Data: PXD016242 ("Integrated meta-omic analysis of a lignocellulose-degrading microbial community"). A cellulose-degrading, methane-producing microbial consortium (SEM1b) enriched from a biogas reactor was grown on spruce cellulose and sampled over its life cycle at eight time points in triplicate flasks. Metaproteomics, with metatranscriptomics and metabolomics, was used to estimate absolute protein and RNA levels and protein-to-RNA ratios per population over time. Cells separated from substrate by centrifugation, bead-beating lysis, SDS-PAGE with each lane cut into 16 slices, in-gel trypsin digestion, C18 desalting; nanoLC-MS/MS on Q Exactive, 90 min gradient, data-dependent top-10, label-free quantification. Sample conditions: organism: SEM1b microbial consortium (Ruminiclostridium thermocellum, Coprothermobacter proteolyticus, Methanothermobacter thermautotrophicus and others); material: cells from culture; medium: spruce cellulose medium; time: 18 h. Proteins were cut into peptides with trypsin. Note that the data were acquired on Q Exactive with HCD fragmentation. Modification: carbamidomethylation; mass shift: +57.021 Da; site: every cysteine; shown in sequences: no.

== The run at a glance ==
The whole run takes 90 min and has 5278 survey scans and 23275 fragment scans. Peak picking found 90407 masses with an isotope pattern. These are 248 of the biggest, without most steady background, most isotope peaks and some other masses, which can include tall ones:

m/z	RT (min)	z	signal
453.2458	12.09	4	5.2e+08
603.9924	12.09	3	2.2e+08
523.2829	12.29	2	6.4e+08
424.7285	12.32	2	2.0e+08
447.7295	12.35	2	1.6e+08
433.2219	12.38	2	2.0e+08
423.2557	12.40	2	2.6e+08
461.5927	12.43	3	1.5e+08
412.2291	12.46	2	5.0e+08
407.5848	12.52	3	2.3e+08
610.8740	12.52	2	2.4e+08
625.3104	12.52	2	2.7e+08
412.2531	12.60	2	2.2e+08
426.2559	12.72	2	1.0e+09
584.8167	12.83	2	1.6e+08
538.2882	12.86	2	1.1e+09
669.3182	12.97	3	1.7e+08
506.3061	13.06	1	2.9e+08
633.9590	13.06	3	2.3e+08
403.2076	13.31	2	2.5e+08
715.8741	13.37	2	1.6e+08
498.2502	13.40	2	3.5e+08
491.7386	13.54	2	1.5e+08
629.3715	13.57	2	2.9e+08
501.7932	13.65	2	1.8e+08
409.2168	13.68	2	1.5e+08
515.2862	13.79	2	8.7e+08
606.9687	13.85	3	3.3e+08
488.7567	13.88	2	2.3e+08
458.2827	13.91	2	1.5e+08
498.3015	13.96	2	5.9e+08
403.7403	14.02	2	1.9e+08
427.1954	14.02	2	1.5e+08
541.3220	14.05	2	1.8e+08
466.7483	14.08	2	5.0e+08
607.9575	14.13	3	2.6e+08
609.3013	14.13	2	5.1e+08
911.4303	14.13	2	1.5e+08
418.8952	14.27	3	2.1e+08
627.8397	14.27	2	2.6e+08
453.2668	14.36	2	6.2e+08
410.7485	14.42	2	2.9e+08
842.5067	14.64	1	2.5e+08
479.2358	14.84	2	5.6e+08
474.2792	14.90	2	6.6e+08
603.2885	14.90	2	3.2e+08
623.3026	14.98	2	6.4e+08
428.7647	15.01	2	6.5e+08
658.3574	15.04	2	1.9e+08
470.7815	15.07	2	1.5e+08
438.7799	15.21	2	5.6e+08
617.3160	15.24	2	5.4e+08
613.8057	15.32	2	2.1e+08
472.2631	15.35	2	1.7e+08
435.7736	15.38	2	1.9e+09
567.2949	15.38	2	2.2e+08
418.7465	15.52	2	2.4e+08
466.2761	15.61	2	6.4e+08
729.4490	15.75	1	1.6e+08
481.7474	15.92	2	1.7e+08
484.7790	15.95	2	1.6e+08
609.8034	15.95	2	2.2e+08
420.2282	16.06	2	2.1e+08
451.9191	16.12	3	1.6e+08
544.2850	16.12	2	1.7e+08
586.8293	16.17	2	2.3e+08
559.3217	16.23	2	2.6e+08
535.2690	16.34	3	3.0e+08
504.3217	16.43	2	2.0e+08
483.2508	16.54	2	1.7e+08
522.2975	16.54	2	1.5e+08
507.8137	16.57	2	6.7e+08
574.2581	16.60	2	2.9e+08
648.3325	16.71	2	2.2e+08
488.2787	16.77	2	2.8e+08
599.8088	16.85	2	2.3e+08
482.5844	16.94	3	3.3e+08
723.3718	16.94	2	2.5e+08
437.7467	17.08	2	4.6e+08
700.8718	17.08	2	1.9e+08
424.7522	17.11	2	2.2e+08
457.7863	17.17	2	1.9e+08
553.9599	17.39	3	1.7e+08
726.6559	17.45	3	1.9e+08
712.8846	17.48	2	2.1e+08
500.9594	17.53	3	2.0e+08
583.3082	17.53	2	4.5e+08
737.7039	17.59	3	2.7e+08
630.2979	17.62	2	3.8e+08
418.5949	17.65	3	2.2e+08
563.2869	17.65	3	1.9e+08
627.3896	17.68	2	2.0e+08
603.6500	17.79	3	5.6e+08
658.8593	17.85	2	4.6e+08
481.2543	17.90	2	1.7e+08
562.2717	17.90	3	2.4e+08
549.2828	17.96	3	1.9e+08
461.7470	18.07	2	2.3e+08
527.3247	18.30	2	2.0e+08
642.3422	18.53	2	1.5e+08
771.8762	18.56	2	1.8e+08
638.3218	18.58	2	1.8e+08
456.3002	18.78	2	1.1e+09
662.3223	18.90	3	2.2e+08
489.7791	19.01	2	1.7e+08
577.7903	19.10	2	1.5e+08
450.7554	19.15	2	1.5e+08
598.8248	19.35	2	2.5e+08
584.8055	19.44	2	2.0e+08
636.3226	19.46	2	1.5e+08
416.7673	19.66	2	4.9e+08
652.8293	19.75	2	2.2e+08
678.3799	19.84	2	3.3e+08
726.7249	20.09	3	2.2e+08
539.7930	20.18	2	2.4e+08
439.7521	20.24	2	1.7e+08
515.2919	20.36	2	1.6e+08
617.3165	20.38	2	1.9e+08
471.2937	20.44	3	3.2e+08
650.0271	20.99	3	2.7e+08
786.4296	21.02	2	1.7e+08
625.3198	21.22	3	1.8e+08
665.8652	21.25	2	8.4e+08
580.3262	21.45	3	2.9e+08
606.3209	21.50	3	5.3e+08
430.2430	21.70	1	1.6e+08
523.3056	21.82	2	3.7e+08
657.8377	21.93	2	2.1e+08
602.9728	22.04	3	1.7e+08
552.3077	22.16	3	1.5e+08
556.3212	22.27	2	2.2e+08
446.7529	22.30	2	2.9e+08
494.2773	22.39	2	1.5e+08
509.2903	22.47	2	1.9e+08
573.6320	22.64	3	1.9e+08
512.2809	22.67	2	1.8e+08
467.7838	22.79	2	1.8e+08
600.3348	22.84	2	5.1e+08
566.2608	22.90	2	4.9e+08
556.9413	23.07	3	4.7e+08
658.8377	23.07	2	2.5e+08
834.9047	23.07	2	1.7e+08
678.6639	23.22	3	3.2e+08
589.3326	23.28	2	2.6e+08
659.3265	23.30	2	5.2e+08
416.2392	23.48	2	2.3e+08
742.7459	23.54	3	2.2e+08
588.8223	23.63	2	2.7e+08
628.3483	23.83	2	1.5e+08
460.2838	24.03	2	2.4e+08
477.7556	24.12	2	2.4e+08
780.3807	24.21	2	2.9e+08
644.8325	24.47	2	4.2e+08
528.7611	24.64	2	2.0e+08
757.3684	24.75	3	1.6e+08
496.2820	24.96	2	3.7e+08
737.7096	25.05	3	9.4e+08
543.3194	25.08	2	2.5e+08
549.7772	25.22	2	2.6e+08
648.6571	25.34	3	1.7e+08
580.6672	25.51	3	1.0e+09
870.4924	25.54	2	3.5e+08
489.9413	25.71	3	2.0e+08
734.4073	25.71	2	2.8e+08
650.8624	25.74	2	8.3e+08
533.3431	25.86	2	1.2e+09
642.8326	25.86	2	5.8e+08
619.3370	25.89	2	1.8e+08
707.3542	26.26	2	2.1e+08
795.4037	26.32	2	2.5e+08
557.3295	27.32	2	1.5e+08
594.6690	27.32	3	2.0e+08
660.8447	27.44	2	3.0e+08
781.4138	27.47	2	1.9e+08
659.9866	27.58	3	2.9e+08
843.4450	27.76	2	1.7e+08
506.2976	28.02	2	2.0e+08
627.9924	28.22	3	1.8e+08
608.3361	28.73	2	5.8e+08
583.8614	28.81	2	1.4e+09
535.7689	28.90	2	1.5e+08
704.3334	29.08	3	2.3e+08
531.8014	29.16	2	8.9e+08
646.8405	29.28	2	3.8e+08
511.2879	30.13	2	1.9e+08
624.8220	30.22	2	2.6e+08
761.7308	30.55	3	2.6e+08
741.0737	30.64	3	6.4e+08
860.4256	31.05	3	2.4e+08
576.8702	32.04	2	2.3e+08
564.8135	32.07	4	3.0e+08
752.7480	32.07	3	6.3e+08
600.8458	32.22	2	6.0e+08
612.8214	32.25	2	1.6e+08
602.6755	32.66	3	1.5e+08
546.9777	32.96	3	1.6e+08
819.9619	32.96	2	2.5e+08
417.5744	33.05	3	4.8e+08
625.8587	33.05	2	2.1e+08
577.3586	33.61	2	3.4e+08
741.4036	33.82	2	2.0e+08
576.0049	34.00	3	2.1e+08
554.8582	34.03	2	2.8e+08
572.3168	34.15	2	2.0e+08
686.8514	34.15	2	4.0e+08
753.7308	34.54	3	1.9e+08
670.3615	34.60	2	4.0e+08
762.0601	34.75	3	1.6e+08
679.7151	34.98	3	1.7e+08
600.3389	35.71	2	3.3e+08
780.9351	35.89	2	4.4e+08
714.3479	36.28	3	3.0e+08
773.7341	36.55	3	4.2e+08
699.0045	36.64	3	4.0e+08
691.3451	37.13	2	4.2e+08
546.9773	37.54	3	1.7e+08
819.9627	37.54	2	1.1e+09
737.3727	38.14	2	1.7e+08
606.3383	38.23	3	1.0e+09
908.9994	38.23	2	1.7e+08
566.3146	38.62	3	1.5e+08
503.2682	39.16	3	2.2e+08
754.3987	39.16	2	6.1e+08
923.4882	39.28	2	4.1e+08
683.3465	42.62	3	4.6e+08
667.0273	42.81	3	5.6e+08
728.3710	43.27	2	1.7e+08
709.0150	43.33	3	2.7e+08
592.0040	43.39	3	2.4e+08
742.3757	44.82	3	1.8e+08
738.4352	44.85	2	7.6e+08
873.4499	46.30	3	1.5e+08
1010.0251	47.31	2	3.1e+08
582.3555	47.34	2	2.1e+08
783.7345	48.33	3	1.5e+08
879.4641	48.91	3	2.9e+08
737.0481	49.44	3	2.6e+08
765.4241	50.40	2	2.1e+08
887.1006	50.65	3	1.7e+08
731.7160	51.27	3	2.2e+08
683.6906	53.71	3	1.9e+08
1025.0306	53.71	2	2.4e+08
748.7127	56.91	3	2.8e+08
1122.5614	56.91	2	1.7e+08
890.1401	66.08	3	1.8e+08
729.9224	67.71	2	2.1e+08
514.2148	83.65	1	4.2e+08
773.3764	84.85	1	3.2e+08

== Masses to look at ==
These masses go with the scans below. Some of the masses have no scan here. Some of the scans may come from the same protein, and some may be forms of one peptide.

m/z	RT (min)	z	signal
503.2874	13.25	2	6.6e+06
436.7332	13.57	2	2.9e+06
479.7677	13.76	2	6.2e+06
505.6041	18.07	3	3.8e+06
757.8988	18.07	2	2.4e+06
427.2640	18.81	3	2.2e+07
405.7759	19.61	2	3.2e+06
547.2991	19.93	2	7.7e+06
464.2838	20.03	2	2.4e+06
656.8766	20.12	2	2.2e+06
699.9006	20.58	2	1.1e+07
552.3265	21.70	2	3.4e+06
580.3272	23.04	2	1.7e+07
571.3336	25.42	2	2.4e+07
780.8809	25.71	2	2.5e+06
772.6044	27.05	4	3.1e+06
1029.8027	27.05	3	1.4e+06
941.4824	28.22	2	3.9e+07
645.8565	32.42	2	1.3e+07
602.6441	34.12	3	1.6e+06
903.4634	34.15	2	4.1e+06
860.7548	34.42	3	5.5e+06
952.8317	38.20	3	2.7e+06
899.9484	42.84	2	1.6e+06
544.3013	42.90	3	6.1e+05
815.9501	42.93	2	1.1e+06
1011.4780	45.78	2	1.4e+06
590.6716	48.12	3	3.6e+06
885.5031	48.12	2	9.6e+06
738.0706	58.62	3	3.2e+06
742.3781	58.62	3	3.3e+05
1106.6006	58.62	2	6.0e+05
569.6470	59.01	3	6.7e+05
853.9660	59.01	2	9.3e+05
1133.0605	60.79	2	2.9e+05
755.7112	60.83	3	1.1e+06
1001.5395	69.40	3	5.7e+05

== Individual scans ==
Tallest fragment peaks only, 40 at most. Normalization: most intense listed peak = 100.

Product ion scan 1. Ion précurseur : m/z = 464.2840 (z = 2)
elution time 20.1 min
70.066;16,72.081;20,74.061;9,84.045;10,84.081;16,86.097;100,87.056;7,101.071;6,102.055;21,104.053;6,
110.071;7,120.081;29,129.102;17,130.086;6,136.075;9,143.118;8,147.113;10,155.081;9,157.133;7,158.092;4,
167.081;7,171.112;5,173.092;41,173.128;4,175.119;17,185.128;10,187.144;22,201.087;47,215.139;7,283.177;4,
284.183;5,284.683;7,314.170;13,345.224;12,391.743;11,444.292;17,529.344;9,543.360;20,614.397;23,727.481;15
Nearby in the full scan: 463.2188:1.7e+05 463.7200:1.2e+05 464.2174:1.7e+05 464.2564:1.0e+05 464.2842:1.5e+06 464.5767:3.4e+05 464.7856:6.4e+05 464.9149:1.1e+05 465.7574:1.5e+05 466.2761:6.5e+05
Matches:
- AELAVVGLR - 99%
Peak labels:
72.081	imm(V)
84.045	imm(E-18)
86.097	imm(L/I)
102.055	imm(E)
143.118	int AV-28
157.133	int LA-28
158.092	y1-17
171.112	int AV
173.092	a2
175.119	y1
185.128	int LA
201.087	b2
314.170	b3
345.224	y3
444.292	y4
543.360	y5
614.397	y6
727.481	y7

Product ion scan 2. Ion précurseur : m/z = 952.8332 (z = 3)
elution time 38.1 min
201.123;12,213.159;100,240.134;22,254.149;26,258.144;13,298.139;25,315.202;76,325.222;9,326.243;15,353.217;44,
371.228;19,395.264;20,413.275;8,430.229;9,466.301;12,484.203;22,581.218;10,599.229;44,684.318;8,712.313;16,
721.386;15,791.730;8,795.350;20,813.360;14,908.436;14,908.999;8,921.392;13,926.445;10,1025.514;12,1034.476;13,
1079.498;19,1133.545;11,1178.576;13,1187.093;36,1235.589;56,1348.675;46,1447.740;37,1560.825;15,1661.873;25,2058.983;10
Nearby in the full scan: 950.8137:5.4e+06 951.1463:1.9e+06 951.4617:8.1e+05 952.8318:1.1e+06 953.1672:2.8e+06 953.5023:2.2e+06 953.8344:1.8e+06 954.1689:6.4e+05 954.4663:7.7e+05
Matches:
- VIISAPAEGEDITIVLGVNEDKYDPAK - 99%
Peak labels:
201.123	y2-17
213.159	b2
240.134	int APA
298.139	int PAE
315.202	y3
326.243	b3
395.264	b4-18
413.275	b4
430.229	y4
466.301	b5-18
484.203	int PAEGE
599.229	int PAEGED
721.386	y6
1079.498	y9
1178.576	y10
1187.093	y22^2
1235.589	y11
1348.675	y12
1447.740	y13
1560.825	y14
1661.873	y15

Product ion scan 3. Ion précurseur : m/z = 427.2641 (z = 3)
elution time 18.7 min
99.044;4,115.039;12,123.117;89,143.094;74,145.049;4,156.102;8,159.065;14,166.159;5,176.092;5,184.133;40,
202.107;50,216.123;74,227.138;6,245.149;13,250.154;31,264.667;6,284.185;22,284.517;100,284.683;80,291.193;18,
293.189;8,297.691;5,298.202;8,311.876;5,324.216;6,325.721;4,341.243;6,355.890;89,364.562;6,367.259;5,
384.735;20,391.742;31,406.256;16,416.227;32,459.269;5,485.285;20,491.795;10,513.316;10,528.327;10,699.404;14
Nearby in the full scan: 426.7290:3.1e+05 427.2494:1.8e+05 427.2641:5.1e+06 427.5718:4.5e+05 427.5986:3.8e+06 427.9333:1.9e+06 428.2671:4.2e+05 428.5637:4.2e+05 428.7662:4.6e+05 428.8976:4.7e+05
Matches: none found

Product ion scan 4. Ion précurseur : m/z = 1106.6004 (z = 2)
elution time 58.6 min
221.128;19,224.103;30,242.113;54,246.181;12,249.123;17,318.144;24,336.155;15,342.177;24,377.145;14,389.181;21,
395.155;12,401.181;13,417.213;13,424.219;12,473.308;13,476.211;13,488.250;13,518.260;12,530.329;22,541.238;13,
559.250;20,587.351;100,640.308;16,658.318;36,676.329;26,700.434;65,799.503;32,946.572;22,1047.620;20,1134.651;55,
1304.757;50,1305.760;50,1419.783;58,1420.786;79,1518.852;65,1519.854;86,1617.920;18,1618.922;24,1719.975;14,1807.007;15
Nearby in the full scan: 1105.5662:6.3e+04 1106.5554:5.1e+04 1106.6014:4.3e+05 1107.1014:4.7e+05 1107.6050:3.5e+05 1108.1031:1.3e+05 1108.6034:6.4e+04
Matches:
- GTTFSTVVDGLSTFVIGGNLVK - 99%
Peak labels:
221.128	int TF-28
242.113	b3-18
246.181	y2
249.123	int TF
318.144	int TFS-18
336.155	int TFS
342.177	int IGGN
389.181	b4-18
473.308	y4
476.211	b5-18
530.329	y5
587.351	y6
676.329	b7-18
700.434	y7
799.503	y8
946.572	y9
1047.620	y10
1134.651	y11
1304.757	y13
1305.760	y13 M+1
1419.783	y14
1420.786	y14 M+1
1518.852	y15
1519.854	y15 M+1
1617.920	y16
1618.922	y16 M+1

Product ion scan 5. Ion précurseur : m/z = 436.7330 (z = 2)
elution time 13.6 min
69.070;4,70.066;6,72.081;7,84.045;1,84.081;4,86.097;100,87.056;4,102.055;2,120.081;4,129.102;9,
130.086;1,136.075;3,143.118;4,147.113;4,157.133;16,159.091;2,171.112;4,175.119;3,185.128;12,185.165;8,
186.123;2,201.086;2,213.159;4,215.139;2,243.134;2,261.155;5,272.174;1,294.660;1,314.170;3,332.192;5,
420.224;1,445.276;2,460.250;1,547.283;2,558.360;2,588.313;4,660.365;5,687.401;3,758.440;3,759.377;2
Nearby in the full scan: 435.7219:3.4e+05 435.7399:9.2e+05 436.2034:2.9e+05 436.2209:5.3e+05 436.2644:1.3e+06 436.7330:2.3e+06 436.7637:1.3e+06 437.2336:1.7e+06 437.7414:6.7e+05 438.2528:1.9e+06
Matches:
- IGNPASWK - 98%
Peak labels:
70.066	imm(P)
84.081	imm(K-17)
86.097	imm(L/I)
87.056	imm(N)
129.102	y1-18
130.086	y1-17
143.118	a2
147.113	y1
159.091	imm(W)
171.112	b2
294.660	y5^2
420.224	y3
588.313	y5
759.377	y7

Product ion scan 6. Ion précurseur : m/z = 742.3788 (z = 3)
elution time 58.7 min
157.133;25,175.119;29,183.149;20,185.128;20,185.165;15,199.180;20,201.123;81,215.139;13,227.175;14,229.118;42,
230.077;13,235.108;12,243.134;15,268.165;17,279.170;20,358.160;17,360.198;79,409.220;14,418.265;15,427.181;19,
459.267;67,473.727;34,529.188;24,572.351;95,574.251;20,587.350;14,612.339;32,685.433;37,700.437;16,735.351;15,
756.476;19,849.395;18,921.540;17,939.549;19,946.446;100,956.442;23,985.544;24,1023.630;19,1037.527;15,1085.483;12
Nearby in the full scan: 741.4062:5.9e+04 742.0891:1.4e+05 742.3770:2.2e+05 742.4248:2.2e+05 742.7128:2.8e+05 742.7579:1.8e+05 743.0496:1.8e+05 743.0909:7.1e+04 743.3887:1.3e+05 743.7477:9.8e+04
Matches:
- DIESFLGYDSLNDAIIVGAGR - 90%
Peak labels:
157.133	int AI-28
175.119	y1
185.128	int AI
199.180	int II-28
201.123	a2
215.139	int IE-28
227.175	int II
229.118	b2
230.077	int ND
235.108	int SF
243.134	int IE
358.160	b3
360.198	y4
427.181	b4-18
459.267	y5
572.351	y6
574.251	b5-18
685.433	y7
756.476	y8
985.544	y10

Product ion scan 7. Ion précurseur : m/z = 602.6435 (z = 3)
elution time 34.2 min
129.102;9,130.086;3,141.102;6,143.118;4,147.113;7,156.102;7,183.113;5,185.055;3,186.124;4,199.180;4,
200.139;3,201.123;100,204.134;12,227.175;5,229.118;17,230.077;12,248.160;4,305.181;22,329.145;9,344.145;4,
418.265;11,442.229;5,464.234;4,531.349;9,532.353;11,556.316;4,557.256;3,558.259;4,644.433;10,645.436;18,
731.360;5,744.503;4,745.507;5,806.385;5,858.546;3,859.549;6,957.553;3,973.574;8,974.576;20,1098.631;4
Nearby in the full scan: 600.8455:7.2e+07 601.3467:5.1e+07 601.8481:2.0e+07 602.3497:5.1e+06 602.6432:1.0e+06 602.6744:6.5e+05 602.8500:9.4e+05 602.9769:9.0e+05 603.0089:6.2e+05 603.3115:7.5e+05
Matches:
- YPEIEVVAVNDITDTK - 90%
Peak labels:
129.102	y1-18
130.086	y1-17
147.113	y1
248.160	y2
464.234	y4
731.360	b6
806.385	y7

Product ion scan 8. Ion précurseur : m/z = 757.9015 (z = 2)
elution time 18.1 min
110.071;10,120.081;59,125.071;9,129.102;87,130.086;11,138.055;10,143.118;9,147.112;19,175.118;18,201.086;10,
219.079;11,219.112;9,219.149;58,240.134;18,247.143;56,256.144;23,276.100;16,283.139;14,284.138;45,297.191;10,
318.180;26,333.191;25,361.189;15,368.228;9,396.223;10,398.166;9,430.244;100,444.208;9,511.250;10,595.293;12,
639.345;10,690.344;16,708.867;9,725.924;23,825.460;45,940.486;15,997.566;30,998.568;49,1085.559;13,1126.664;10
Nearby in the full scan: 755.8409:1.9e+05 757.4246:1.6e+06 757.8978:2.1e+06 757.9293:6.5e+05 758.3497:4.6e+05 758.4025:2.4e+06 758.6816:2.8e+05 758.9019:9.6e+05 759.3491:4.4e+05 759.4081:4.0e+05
Matches:
- VFAEKDPANIPWK - 99%
Peak labels:
120.081	imm(F)
129.102	y1-18
130.086	y1-17
147.112	y1
201.086	int AE
219.112	int FA
219.149	a2
247.143	b2
256.144	int PW-28
283.139	int PAN
284.138	int PW
318.180	b3
333.191	y2
396.223	int PANI
398.166	int DPAN
430.244	y3
444.208	int AEKD
690.344	b6
825.460	y7
940.486	y8
1085.559	b10

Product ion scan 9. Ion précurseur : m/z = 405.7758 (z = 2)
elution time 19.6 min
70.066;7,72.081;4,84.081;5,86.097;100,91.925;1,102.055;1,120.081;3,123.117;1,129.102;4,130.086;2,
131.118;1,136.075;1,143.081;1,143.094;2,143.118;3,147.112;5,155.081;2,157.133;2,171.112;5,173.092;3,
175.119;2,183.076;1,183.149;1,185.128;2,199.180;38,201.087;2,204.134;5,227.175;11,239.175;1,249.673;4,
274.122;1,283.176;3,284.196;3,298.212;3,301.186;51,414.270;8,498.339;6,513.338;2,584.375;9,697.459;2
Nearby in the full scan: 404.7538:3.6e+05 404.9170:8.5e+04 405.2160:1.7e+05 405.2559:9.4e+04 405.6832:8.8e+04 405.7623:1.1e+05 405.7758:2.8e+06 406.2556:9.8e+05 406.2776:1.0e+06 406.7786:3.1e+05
Matches:
- LGLLGLPK - 50%
- LGLLLGPK - 10%
- something unlisted - 40%
The order of two neighbouring residues is in doubt.
Peak labels (best match):
70.066	imm(P)
84.081	imm(K-17)
86.097	imm(L/I)
129.102	y1-18
130.086	y1-17
143.118	a2
147.112	y1
171.112	b2
199.180	int LL-28
227.175	int LL
284.196	b3
414.270	y4
697.459	y7

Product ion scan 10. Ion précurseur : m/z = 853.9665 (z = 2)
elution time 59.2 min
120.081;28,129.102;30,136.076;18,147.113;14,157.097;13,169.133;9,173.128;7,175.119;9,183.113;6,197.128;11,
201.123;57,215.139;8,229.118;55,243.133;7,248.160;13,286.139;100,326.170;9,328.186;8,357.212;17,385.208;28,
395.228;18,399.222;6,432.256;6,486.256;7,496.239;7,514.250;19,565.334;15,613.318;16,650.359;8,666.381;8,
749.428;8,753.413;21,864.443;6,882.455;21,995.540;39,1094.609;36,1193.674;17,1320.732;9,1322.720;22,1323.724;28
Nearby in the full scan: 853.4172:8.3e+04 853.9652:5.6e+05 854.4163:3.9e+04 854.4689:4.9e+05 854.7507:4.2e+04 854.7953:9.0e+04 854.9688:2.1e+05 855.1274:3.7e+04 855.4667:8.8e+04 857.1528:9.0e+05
Matches:
- DLGVEVVIESTGLFTK - 99%
Peak labels:
120.081	imm(F)
129.102	y1-18
147.113	y1
157.097	int GV
201.123	a2
215.139	int IE-28
229.118	b2
243.133	int IE
248.160	y2
286.139	b3
328.186	int VEV
357.212	a4
385.208	b4
395.228	y3
399.222	int LGVE
486.256	a5
496.239	b5-18
514.250	b5
565.334	y5
613.318	b6
666.381	y6
753.413	y7
864.443	y8-18
882.455	y8
995.540	y9
1094.609	y10
1193.674	y11
1322.720	y12
1323.724	y12 M+1

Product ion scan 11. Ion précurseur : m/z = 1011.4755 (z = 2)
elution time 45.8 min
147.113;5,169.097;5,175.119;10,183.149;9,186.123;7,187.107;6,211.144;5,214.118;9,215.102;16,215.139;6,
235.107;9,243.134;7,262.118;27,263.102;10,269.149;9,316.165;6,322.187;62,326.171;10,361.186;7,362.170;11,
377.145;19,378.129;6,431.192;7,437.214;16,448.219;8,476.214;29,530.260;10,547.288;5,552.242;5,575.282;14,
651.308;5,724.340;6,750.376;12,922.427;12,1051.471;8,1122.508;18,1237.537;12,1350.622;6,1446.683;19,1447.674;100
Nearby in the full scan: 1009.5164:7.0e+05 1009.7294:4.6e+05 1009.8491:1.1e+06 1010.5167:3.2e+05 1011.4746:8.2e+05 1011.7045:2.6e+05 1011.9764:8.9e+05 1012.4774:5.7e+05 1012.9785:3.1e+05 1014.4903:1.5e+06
Matches: unidentified
Part of the spectrum fits: VDFNVPLDAEGNVVDDFR, charge 2, m/z 1010.98; its peaks: y1 175.119, b2 215.102, y2 322.187, b3 362.170, y3 437.214, b4 476.214, y4 552.242, b5 575.282, y5 651.308, y6 750.376, y13 1446.683

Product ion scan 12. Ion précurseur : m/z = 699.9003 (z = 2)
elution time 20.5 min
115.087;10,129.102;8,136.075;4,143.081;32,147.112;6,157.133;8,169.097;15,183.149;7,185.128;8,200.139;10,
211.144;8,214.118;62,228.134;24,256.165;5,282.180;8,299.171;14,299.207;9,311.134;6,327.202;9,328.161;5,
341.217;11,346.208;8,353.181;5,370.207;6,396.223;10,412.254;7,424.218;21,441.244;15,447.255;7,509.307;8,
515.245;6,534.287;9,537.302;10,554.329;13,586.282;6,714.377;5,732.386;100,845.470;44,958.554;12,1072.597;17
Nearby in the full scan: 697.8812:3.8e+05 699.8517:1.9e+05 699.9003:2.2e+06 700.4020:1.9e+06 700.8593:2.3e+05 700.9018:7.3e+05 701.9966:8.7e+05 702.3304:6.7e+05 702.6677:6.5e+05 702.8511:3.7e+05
Matches:
- AAALNIIPTSTGAAK - 99%
Peak labels:
115.087	a2
129.102	y1-18
143.081	b2
147.112	y1
157.133	int AL-28
183.149	int IP-28
185.128	int AL
200.139	y2-18
211.144	int IP
214.118	b3
228.134	int LN
256.165	int AAL
299.171	int ALN
299.207	a4
327.202	b4
341.217	int LNI
346.208	y4
370.207	int AALN
412.254	int ALNI
424.218	b5-17
441.244	b5
447.255	y5
515.245	int PTSTGA
534.287	y6
537.302	b6-17
554.329	b6
714.377	y8-18
732.386	y8
845.470	y9
958.554	y10
1072.597	y11

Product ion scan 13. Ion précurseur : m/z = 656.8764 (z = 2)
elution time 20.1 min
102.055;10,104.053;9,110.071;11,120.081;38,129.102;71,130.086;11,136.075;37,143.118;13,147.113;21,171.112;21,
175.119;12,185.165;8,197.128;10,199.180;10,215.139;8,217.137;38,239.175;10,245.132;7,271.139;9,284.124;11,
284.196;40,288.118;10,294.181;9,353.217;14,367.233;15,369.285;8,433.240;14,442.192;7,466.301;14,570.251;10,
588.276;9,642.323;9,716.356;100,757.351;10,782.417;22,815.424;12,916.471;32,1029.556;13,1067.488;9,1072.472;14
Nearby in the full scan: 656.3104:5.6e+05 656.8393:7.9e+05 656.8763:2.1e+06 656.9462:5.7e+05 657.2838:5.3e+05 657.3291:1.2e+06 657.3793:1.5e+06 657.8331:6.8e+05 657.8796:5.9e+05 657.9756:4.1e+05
Matches:
- IGIITVPADSAQK - 99%
Peak labels:
129.102	y1-18
130.086	y1-17
143.118	a2
147.113	y1
171.112	b2
284.124	int PAD
284.196	b3
433.240	y4
442.192	int PADSA
570.251	int PADSAQ
716.356	y7
815.424	y8
916.471	y9
1029.556	y10

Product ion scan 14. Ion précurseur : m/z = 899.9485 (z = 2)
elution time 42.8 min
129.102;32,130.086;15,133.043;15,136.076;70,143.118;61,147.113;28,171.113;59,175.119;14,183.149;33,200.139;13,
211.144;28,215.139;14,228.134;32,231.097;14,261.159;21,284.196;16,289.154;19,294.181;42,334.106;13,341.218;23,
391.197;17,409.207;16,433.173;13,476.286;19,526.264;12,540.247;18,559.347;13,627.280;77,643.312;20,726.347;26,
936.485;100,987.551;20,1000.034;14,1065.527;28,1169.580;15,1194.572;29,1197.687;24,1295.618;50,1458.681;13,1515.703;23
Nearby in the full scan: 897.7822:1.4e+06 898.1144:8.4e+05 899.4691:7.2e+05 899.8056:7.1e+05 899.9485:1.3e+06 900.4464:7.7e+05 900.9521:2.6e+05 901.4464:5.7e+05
Matches:
- GILGYTEEPLVSMDFK - 99%
Peak labels:
129.102	y1-18
130.086	y1-17
136.076	imm(Y)
143.118	a2
147.113	y1
171.113	b2
183.149	int PL-28
211.144	int PL
231.097	int TE
284.196	b3
294.181	y2
334.106	int SMD
341.218	b4
391.197	y3-18
409.207	y3
433.173	int VSMD
540.247	y4
627.280	y5
643.312	int PLVSMD
726.347	y6
936.485	y8
1065.527	y9
1194.572	y10
1295.618	y11
1458.681	y12
1515.703	y13

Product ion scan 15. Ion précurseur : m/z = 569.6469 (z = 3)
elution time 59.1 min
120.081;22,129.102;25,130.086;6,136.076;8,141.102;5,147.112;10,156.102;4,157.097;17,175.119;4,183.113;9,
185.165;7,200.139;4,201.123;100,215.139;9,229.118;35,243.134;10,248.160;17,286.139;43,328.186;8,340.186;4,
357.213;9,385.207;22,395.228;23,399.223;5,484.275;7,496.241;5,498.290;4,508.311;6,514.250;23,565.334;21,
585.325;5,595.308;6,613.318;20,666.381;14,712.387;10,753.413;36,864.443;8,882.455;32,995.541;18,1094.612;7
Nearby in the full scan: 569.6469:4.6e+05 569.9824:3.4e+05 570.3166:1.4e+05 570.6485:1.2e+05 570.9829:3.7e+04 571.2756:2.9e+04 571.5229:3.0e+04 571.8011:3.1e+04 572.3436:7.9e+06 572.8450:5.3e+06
The same neutral mass as scan 10, at another charge and at about the same time. Recurring here: that scan's y2, y3, y5, y6, y7, y8, y9 and y10.
Matches:
- DLGVEVVIESTGLFTK - 99%
Peak labels:
120.081	imm(F)
129.102	y1-18
130.086	y1-17
147.112	y1
157.097	int GV
201.123	a2
215.139	int IE-28
229.118	b2
243.134	int IE
248.160	y2
286.139	b3
328.186	int VEV
357.213	a4
385.207	b4
395.228	y3
399.223	int LGVE
496.241	b5-18
508.311	y4
514.250	b5
565.334	y5
585.325	a6
595.308	b6-18
613.318	b6
666.381	y6
712.387	b7
753.413	y7
864.443	y8-18
882.455	y8
995.541	y9
1094.612	y10

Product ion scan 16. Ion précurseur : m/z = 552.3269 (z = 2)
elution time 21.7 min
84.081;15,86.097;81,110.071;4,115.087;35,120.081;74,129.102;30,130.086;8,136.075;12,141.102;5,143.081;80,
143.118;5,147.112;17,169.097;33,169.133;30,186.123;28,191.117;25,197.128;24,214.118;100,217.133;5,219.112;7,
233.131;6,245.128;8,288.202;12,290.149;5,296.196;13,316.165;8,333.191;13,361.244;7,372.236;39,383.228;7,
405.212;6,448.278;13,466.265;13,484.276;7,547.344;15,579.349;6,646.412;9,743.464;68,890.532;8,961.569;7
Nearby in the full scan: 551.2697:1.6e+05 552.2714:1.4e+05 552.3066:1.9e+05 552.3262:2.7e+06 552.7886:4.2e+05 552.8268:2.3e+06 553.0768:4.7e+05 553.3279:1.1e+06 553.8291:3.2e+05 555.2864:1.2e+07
Matches:
- AAAFPVVSTIK - 99%
Peak labels:
84.081	imm(K-17)
86.097	imm(L/I)
115.087	a2
120.081	imm(F)
129.102	y1-18
130.086	y1-17
143.081	b2
147.112	y1
169.133	int PV-28
186.123	a3
191.117	int AF-28
197.128	int PV
214.118	b3
217.133	int FP-28
219.112	int AF
245.128	int FP
290.149	int AAF
296.196	int PVV
316.165	int AFP
361.244	y3
372.236	y7^2
383.228	int PVVS
448.278	y4
484.276	int PVVST
547.344	y5
646.412	y6
743.464	y7
890.532	y8
961.569	y9

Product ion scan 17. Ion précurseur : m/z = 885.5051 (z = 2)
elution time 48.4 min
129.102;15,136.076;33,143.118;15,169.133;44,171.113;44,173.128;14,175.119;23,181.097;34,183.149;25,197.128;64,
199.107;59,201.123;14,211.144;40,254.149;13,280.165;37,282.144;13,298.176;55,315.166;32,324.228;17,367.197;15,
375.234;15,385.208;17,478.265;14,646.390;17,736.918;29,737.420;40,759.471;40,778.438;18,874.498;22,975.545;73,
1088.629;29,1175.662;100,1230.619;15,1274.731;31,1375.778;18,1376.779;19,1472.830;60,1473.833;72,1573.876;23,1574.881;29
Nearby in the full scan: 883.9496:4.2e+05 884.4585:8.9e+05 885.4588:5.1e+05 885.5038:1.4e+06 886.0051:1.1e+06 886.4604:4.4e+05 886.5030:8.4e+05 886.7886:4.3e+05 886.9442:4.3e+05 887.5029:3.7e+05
Matches:
- VPTPTVSITDLTAVLSR - 99%
Peak labels:
143.118	int AV-28
169.133	a2
171.113	int AV
173.128	int TV-28
175.119	y1
181.097	int PT-18
197.128	b2
199.107	int PT
201.123	int TV
280.165	b3-18
298.176	b3
375.234	y3
385.208	int PTVS
478.265	b5-18
646.390	y6
736.918	y14^2
737.420	y14^2 M+1
759.471	y7
778.438	y15-18^2
874.498	y8
975.545	y9
1088.629	y10
1175.662	y11
1274.731	y12
1375.778	y13
1376.779	y13 M+1
1472.830	y14
1473.833	y14 M+1
1573.876	y15
1574.881	y15 M+1

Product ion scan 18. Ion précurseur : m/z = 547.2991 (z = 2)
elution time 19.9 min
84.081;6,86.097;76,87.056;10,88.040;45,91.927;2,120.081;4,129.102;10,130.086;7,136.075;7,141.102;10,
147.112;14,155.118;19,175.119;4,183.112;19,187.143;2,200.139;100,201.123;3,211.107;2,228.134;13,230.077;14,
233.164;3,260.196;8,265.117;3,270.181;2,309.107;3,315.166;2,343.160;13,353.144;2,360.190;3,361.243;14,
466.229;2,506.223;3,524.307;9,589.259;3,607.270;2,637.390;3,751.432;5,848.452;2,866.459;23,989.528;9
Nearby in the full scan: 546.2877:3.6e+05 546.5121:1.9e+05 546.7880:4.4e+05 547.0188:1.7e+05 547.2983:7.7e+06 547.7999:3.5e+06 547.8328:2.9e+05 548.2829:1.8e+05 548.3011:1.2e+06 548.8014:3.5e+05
Matches:
- NLDLYNTLK - 95%
Peak labels:
84.081	imm(K-17)
86.097	imm(L/I)
87.056	a1
88.040	imm(D)
129.102	y1-18
130.086	y1-17
136.075	imm(Y)
147.112	y1
200.139	a2
211.107	b2-17
228.134	b2
260.196	y2
315.166	a3
343.160	b3
361.243	y3
506.223	int DLYN
751.432	y6
848.452	y7-18
866.459	y7

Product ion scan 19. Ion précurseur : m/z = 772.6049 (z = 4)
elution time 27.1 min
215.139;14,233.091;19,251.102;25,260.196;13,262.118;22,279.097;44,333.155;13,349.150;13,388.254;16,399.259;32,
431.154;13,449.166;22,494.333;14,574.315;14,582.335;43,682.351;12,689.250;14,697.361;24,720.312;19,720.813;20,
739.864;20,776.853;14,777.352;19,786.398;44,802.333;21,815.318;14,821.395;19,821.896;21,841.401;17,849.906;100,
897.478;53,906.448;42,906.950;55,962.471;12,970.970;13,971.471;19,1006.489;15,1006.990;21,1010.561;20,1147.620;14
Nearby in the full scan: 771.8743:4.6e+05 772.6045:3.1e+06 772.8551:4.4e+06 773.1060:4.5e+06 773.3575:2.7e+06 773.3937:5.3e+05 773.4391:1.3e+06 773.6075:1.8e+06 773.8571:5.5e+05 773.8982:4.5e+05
Matches:
- YDSTYGQFNAEIGYDTDHITVDGHQIK - 99%
Peak labels:
215.139	int IT
251.102	a2
260.196	y2
262.118	int FN
279.097	b2
333.155	int GQF
349.150	int YGQ
388.254	y3
449.166	b4-18
574.315	y10^2
582.335	y5
682.351	y12^2
697.361	y6
739.864	y13^2
815.318	b7
821.395	y14^2
821.896	y14^2 M+1
849.906	y15^2
897.478	y8
906.448	y16^2
906.950	y16^2 M+1
970.970	y17^2
971.471	y17^2 M+1
1006.489	y18^2
1006.990	y18^2 M+1
1010.561	y9
1147.620	y10

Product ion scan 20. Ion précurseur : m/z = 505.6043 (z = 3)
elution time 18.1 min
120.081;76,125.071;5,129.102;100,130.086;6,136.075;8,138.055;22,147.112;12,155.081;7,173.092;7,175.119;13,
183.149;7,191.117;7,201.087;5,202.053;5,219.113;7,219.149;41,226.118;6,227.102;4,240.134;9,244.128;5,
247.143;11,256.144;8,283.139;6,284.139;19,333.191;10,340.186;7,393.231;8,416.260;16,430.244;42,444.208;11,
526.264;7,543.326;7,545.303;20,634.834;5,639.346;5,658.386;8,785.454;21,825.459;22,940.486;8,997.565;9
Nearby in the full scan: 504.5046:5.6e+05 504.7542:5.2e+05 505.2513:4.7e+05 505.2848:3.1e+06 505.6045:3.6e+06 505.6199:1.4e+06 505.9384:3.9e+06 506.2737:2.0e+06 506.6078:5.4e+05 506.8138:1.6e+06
The same neutral mass as scan 8, in a different charge state and at about the same time. Shared peaks include that scan's b2, y1, y2, y3, y7 and y8.
Matches:
- VFAEKDPANIPWK - 99%
Peak labels:
120.081	imm(F)
129.102	y1-18
130.086	y1-17
147.112	y1
173.092	int AE-28
191.117	int FA-28
201.087	int AE
219.113	int FA
219.149	a2
244.128	int KD
247.143	b2
256.144	int PW-28
283.139	int PAN
284.139	int PW
333.191	y2
430.244	y3
444.208	int AEKD
543.326	y4
634.834	y11^2
825.459	y7
940.486	y8

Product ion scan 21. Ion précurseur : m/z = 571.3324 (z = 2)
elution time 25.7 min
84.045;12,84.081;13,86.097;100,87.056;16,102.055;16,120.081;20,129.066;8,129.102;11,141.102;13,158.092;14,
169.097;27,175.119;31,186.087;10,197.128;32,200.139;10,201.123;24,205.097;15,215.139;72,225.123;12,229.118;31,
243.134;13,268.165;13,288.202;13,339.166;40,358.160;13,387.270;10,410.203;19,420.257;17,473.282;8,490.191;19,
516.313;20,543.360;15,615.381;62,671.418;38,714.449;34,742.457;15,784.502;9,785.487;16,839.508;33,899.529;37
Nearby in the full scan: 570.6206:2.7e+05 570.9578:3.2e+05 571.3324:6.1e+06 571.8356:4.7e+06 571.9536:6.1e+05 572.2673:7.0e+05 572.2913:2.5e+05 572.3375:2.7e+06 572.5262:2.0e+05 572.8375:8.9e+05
Matches:
- LDEIQAAILR - 99%
Peak labels:
84.045	imm(E-18)
86.097	imm(L/I)
102.055	imm(E)
158.092	y1-17
175.119	y1
201.123	a2
229.118	b2
288.202	y2
358.160	b3
543.360	y5
671.418	y6
784.502	y7

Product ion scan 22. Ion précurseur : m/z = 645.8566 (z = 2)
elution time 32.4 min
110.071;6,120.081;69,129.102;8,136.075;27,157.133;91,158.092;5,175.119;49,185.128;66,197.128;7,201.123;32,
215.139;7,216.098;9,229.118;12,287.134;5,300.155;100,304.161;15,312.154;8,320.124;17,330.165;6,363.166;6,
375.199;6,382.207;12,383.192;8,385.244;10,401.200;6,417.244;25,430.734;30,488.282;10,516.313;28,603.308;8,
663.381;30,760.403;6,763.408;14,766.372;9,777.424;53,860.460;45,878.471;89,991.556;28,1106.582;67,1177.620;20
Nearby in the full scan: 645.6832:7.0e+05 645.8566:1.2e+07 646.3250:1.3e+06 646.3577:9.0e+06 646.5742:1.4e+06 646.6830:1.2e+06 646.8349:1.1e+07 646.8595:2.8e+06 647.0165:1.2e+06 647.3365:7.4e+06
Matches:
- LADLTNFVIER - 99%
Peak labels:
120.081	imm(F)
157.133	a2
158.092	y1-17
175.119	y1
185.128	b2
197.128	int LT-18
201.123	int DL-28
215.139	int LT
216.098	int TN
229.118	int DL
287.134	y2-17
300.155	b3
304.161	y2
312.154	int DLT-18
330.165	int DLT
363.166	int TNF
401.200	int ADLT
417.244	y3
430.734	y7-18^2
516.313	y4
663.381	y5
760.403	y6-17
777.424	y6
860.460	y7-18
878.471	y7
991.556	y8
1106.582	y9
1177.620	y10

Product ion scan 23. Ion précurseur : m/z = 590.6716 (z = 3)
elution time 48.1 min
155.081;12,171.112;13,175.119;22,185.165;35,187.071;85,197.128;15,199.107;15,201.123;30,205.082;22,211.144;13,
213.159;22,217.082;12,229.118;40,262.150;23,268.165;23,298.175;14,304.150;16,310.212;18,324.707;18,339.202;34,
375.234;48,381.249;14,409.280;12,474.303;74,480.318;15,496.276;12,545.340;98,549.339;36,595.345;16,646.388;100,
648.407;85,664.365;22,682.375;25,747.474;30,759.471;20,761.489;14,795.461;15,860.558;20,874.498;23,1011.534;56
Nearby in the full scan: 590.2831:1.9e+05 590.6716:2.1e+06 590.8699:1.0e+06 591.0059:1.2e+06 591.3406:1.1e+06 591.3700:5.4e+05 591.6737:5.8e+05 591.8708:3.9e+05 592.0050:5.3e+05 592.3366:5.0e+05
Same neutral mass as scan 17, in a different charge state and at about the same time. Shared peaks include that scan's b2, b3, y1, y3, y6, y7 and y8.
Matches:
- VPTPTVSITDLTAVLSR - 98%
Peak labels:
171.112	int AV
175.119	y1
185.165	int VL-28
197.128	b2
199.107	int PT
201.123	int TV
213.159	int VL
217.082	int TD
229.118	int DL
262.150	y2
298.175	b3
375.234	y3
474.303	y4
496.276	b5
545.340	y5
595.345	b6
646.388	y6
664.365	b7-18
682.375	b7
759.471	y7
795.461	b8
874.498	y8
1011.534	b10

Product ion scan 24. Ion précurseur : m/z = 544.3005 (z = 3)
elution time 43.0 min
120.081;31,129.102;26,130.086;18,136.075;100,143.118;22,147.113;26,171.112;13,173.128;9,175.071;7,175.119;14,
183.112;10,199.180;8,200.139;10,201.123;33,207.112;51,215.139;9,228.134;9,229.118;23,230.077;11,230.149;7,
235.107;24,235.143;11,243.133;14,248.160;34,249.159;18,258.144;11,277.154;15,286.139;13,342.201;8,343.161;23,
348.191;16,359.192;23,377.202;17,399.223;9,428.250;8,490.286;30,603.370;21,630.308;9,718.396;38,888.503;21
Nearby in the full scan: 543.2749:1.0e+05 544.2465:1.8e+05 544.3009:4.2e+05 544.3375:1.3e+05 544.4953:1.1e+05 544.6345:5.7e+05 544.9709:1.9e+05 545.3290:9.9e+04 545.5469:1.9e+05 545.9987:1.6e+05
Matches:
- LDNISSLGLDIIETK - 99%
Peak labels:
129.102	y1-18
130.086	y1-17
143.118	int LG-28
147.113	y1
171.112	int LG
175.071	int SS
200.139	int NI-28
201.123	a2
215.139	int IE-28
228.134	int NI
229.118	b2
230.077	int DN
230.149	y2-18
243.133	int IE
248.160	y2
258.144	int SLG
286.139	int GLD
342.201	int LDI
343.161	b3
359.192	y3-18
377.202	y3
399.223	int LGLD
490.286	y4
603.370	y5
630.308	b6
718.396	y6
888.503	y8

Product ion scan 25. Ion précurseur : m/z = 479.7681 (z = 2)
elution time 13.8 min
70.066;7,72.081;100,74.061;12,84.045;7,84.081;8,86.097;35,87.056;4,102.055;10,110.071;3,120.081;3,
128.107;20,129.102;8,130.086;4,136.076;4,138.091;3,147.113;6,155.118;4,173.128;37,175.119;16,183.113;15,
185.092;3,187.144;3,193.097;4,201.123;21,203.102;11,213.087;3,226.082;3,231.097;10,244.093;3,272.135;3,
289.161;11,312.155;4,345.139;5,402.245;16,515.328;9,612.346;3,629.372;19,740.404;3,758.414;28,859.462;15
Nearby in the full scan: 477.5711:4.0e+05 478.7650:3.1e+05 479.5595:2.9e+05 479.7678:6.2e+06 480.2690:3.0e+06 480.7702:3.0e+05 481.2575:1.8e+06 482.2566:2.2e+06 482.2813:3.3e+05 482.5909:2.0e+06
Matches:
- LSENILNR - 99%
Peak labels:
84.045	imm(E-18)
86.097	imm(L/I)
87.056	imm(N)
102.055	imm(E)
173.128	a2
175.119	y1
183.113	b2-18
201.123	b2
226.082	int EN-18
244.093	int EN
272.135	y2-17
289.161	y2
312.155	b3-18
402.245	y3
515.328	y4
612.346	y5-17
629.372	y5
740.404	y6-18
758.414	y6

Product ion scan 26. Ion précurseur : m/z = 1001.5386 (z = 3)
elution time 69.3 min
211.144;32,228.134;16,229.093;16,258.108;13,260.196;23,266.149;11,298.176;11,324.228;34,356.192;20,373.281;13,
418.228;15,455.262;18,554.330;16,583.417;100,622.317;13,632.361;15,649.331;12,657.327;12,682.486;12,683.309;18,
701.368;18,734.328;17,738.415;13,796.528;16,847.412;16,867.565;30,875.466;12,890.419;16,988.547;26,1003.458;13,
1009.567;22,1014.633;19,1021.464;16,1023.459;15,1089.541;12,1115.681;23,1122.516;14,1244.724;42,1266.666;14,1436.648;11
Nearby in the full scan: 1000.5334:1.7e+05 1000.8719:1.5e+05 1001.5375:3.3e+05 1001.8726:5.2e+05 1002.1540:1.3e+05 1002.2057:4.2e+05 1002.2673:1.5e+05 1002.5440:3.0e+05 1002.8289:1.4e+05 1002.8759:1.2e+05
Matches:
- TVEQGLFDMPTVLNNVETFANVPLIIK - 90%
Peak labels:
211.144	int PL
228.134	int LN
229.093	int NN
258.108	int EQ
260.196	y2
298.176	int PTV
324.228	int PLI
373.281	y3
583.417	y5
682.486	y6
796.528	y7
867.565	y8
890.419	b8
1003.458	b9-18
1014.633	y9
1021.464	b9
1115.681	y10
1244.724	y11

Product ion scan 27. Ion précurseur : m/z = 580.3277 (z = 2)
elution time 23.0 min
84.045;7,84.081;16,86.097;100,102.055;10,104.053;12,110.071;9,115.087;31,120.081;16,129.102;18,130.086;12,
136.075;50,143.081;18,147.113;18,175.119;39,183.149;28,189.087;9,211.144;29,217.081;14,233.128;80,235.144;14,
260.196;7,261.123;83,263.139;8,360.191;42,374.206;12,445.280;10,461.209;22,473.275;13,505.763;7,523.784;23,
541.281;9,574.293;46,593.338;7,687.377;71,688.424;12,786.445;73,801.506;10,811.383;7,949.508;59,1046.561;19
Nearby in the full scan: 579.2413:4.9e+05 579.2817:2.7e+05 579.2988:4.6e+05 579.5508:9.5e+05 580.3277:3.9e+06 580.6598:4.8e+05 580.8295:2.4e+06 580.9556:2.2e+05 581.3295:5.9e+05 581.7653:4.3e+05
Matches:
- AASEIVETVLK - 90%
Peak labels:
84.045	imm(E-18)
84.081	imm(K-17)
86.097	imm(L/I)
102.055	imm(E)
115.087	a2
129.102	y1-18
130.086	y1-17
143.081	b2
147.113	y1
260.196	y2
688.424	y6
801.506	y7

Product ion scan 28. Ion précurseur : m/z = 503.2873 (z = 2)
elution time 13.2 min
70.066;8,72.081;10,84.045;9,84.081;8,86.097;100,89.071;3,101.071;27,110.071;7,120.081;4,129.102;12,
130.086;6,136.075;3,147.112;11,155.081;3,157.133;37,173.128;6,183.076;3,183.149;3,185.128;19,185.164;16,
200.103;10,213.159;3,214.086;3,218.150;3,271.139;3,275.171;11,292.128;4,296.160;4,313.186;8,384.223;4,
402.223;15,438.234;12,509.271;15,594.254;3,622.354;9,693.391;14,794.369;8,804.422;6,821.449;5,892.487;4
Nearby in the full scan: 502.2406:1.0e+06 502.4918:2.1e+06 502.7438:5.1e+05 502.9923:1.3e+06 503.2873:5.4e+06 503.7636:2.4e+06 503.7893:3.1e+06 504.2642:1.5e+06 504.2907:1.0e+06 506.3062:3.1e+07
Matches:
- LAQAIAYGAK - 90%
Peak labels:
84.045	imm(Q-17)
84.081	imm(K-17)
86.097	imm(L/I)
101.071	imm(Q)
129.102	y1-18
130.086	y1-17
136.075	imm(Y)
147.112	y1
157.133	a2
185.128	b2
200.103	int AQ
218.150	y2
271.139	int AQA
275.171	y3
292.128	int AYG
296.160	b3-17
313.186	b3
384.223	b4
438.234	y4
509.271	y5
622.354	y6
693.391	y7
804.422	y8-17
821.449	y8
892.487	y9

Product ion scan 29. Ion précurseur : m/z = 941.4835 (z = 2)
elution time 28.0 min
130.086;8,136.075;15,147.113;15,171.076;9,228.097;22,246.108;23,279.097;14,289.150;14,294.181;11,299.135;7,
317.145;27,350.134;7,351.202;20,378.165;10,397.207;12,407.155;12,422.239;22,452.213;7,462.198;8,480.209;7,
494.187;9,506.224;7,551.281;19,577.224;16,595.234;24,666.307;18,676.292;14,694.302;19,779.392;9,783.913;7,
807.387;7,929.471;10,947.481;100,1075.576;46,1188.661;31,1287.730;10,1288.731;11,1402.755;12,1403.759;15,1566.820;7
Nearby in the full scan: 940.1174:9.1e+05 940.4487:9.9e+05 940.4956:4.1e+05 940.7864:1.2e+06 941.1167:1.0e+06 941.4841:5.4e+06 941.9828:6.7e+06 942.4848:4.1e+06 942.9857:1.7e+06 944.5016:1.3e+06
Matches: no confident match

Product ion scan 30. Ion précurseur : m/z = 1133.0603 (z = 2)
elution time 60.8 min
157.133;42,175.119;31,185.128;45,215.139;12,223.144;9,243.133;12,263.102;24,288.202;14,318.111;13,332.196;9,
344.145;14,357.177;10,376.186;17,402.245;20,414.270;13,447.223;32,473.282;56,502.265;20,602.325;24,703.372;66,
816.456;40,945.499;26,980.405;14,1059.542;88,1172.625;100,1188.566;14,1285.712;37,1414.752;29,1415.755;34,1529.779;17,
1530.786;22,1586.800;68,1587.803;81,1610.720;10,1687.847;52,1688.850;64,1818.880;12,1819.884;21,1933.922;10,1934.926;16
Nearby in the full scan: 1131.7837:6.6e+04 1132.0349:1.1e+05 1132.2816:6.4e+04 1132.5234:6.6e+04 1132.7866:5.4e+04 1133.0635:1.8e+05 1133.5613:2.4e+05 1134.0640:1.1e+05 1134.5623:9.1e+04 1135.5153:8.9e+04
Matches:
- ALFDMTGDEIINEITEANLR - 99%
Peak labels:
157.133	a2
175.119	y1
185.128	b2
215.139	int IT
243.133	int EI
263.102	int FD
288.202	y2
332.196	b3
357.177	int INE
376.186	int LFD
402.245	y3
447.223	b4
473.282	y4
602.325	y5
703.372	y6
816.456	y7
945.499	y8
980.405	b9
1059.542	y9
1172.625	y10
1188.566	b11-18
1285.712	y11
1414.752	y12
1415.755	y12 M+1
1529.779	y13
1530.786	y13 M+1
1586.800	y14
1587.803	y14 M+1
1687.847	y15
1688.850	y15 M+1
1818.880	y16
1819.884	y16 M+1
1933.922	y17
1934.926	y17 M+1

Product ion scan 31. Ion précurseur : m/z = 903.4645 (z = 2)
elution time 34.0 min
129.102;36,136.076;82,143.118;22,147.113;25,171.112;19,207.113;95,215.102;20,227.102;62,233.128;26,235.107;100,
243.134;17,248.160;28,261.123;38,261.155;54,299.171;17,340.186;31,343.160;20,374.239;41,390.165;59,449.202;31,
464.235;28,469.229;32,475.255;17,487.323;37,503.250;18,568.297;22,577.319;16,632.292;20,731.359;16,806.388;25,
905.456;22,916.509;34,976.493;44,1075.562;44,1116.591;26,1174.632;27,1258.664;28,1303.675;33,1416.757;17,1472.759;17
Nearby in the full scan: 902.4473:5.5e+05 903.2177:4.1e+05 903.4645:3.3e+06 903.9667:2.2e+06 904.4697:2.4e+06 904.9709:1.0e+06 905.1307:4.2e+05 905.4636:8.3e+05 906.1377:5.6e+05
The same neutral mass as scan 7, in a different charge state and at about the same time. Shared peaks include that scan's b6, y1, y2, y4 and y7.
Matches:
- YPEIEVVAVNDITDTK - 99%
Peak labels:
129.102	y1-18
136.076	imm(Y)
143.118	int VA-28
147.113	y1
171.112	int VA
227.102	int PE
233.128	a2
243.134	int EI
248.160	y2
261.123	b2
340.186	int PEI
343.160	int NDI
390.165	b3
464.235	y4
469.229	int PEIE
475.255	a4
503.250	b4
568.297	int PEIEV
577.319	y5
632.292	b5
731.359	b6
806.388	y7
905.456	y8
976.493	y9
1075.562	y10
1174.632	y11
1303.675	y12
1416.757	y13

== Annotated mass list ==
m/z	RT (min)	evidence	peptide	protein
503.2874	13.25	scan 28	LAQAIAYGAK	thrC
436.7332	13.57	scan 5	IGNPASWK	thrC
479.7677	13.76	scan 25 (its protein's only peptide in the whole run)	LSENILNR	bglB (rests on one peptide)
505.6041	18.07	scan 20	VFAEKDPANIPWK	gap
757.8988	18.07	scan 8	VFAEKDPANIPWK	gap
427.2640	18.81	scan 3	unknown	-
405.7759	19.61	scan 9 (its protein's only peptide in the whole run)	LGLLGLPK (uncertain)	TRAP transporter, 4TM/12TM fusion protein (I4BWA0), if the peptide is right (rests on one peptide)
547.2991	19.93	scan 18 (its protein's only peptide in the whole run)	NLDLYNTLK	diadenylate cyclase (A0A1H3D419) (rests on one peptide)
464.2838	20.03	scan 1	AELAVVGLR	Bacterial extracellular solute-binding protein, family 5 (B5Y6V2)
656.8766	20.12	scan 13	IGIITVPADSAQK	rex
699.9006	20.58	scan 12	AAALNIIPTSTGAAK	gap
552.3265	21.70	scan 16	AAAFPVVSTIK	NADH dehydrogenase (Quinone) (A3DCI8)
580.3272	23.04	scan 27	AASEIVETVLK	Single cache domain-containing protein (A3DJX9)
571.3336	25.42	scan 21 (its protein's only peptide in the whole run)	LDEIQAAILR	Putative PLP-dependent enzyme possibly involved in cell wall biogenesis (I4BX09) (rests on one peptide)
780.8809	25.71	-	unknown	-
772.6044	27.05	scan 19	YDSTYGQFNAEIGYDTDHITVDGHQIK	gap
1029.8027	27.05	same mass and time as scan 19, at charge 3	YDSTYGQFNAEIGYDTDHITVDGHQIK	gap
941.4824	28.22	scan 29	unknown	-
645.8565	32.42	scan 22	LADLTNFVIER	gap
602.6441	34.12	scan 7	YPEIEVVAVNDITDTK	gap
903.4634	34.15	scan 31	YPEIEVVAVNDITDTK	gap
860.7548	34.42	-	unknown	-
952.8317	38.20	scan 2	VIISAPAEGEDITIVLGVNEDKYDPAK	gap
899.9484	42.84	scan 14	GILGYTEEPLVSMDFK	gap
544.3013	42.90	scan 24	LDNISSLGLDIIETK	Single cache domain-containing protein (A3DJX9)
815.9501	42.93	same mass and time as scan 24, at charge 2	LDNISSLGLDIIETK	Single cache domain-containing protein (A3DJX9)
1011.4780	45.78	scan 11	unknown	-
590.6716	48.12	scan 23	VPTPTVSITDLTAVLSR	gap
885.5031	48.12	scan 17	VPTPTVSITDLTAVLSR	gap
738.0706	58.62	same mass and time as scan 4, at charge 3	GTTFSTVVDGLSTFVIGGNLVK	gap
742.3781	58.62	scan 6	DIESFLGYDSLNDAIIVGAGR	rex
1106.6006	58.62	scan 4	GTTFSTVVDGLSTFVIGGNLVK	gap
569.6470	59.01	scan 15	DLGVEVVIESTGLFTK	gap
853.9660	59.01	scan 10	DLGVEVVIESTGLFTK	gap
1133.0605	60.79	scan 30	ALFDMTGDEIINEITEANLR	NADH dehydrogenase (Quinone) (A3DCI8)
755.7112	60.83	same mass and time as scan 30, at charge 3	ALFDMTGDEIINEITEANLR	NADH dehydrogenase (Quinone) (A3DCI8)
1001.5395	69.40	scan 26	TVEQGLFDMPTVLNNVETFANVPLIIK	NADH dehydrogenase (Quinone) (A3DCI8)

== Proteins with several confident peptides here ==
- Scans 2, 4, 7, 8, 10, 12, 14, 15, 17, 19, 20, 22, 23 and 31: 10 peptides of Glyceraldehyde-3-phosphate dehydrogenase (gap, B5Y8H9, Coprothermobacter proteolyticus). These scans cover residues 24-39, 47-102, 118-144, 201-215, 235-251, 272-309 and 324-334 of its 336 residues.
- Scans 5 and 28: 2 peptides of Threonine synthase (thrC, F4LVW5, Tepidanaerobacter acetatoxydans). These scans cover residues 119-128 and 245-252 of its 353 residues.
- Scans 6 and 13: 2 peptides of Redox-sensing transcriptional repressor Rex (rex, A3DCI1, Acetivibrio thermocellus). These scans cover residues 74-94 and 149-161 of its 227 residues.
- Scans 16, 26 and 30: 3 peptides of NADH dehydrogenase (Quinone) (Cthe_0429, A3DCI8, Acetivibrio thermocellus). These scans cover residues 173-192, 335-361 and 533-543 of its 624 residues.
- Scans 24 and 27: 2 peptides of Single cache domain-containing protein (Cthe_3062, A3DJX9, Acetivibrio thermocellus). These scans cover residues 46-60 and 353-363 of its 460 residues.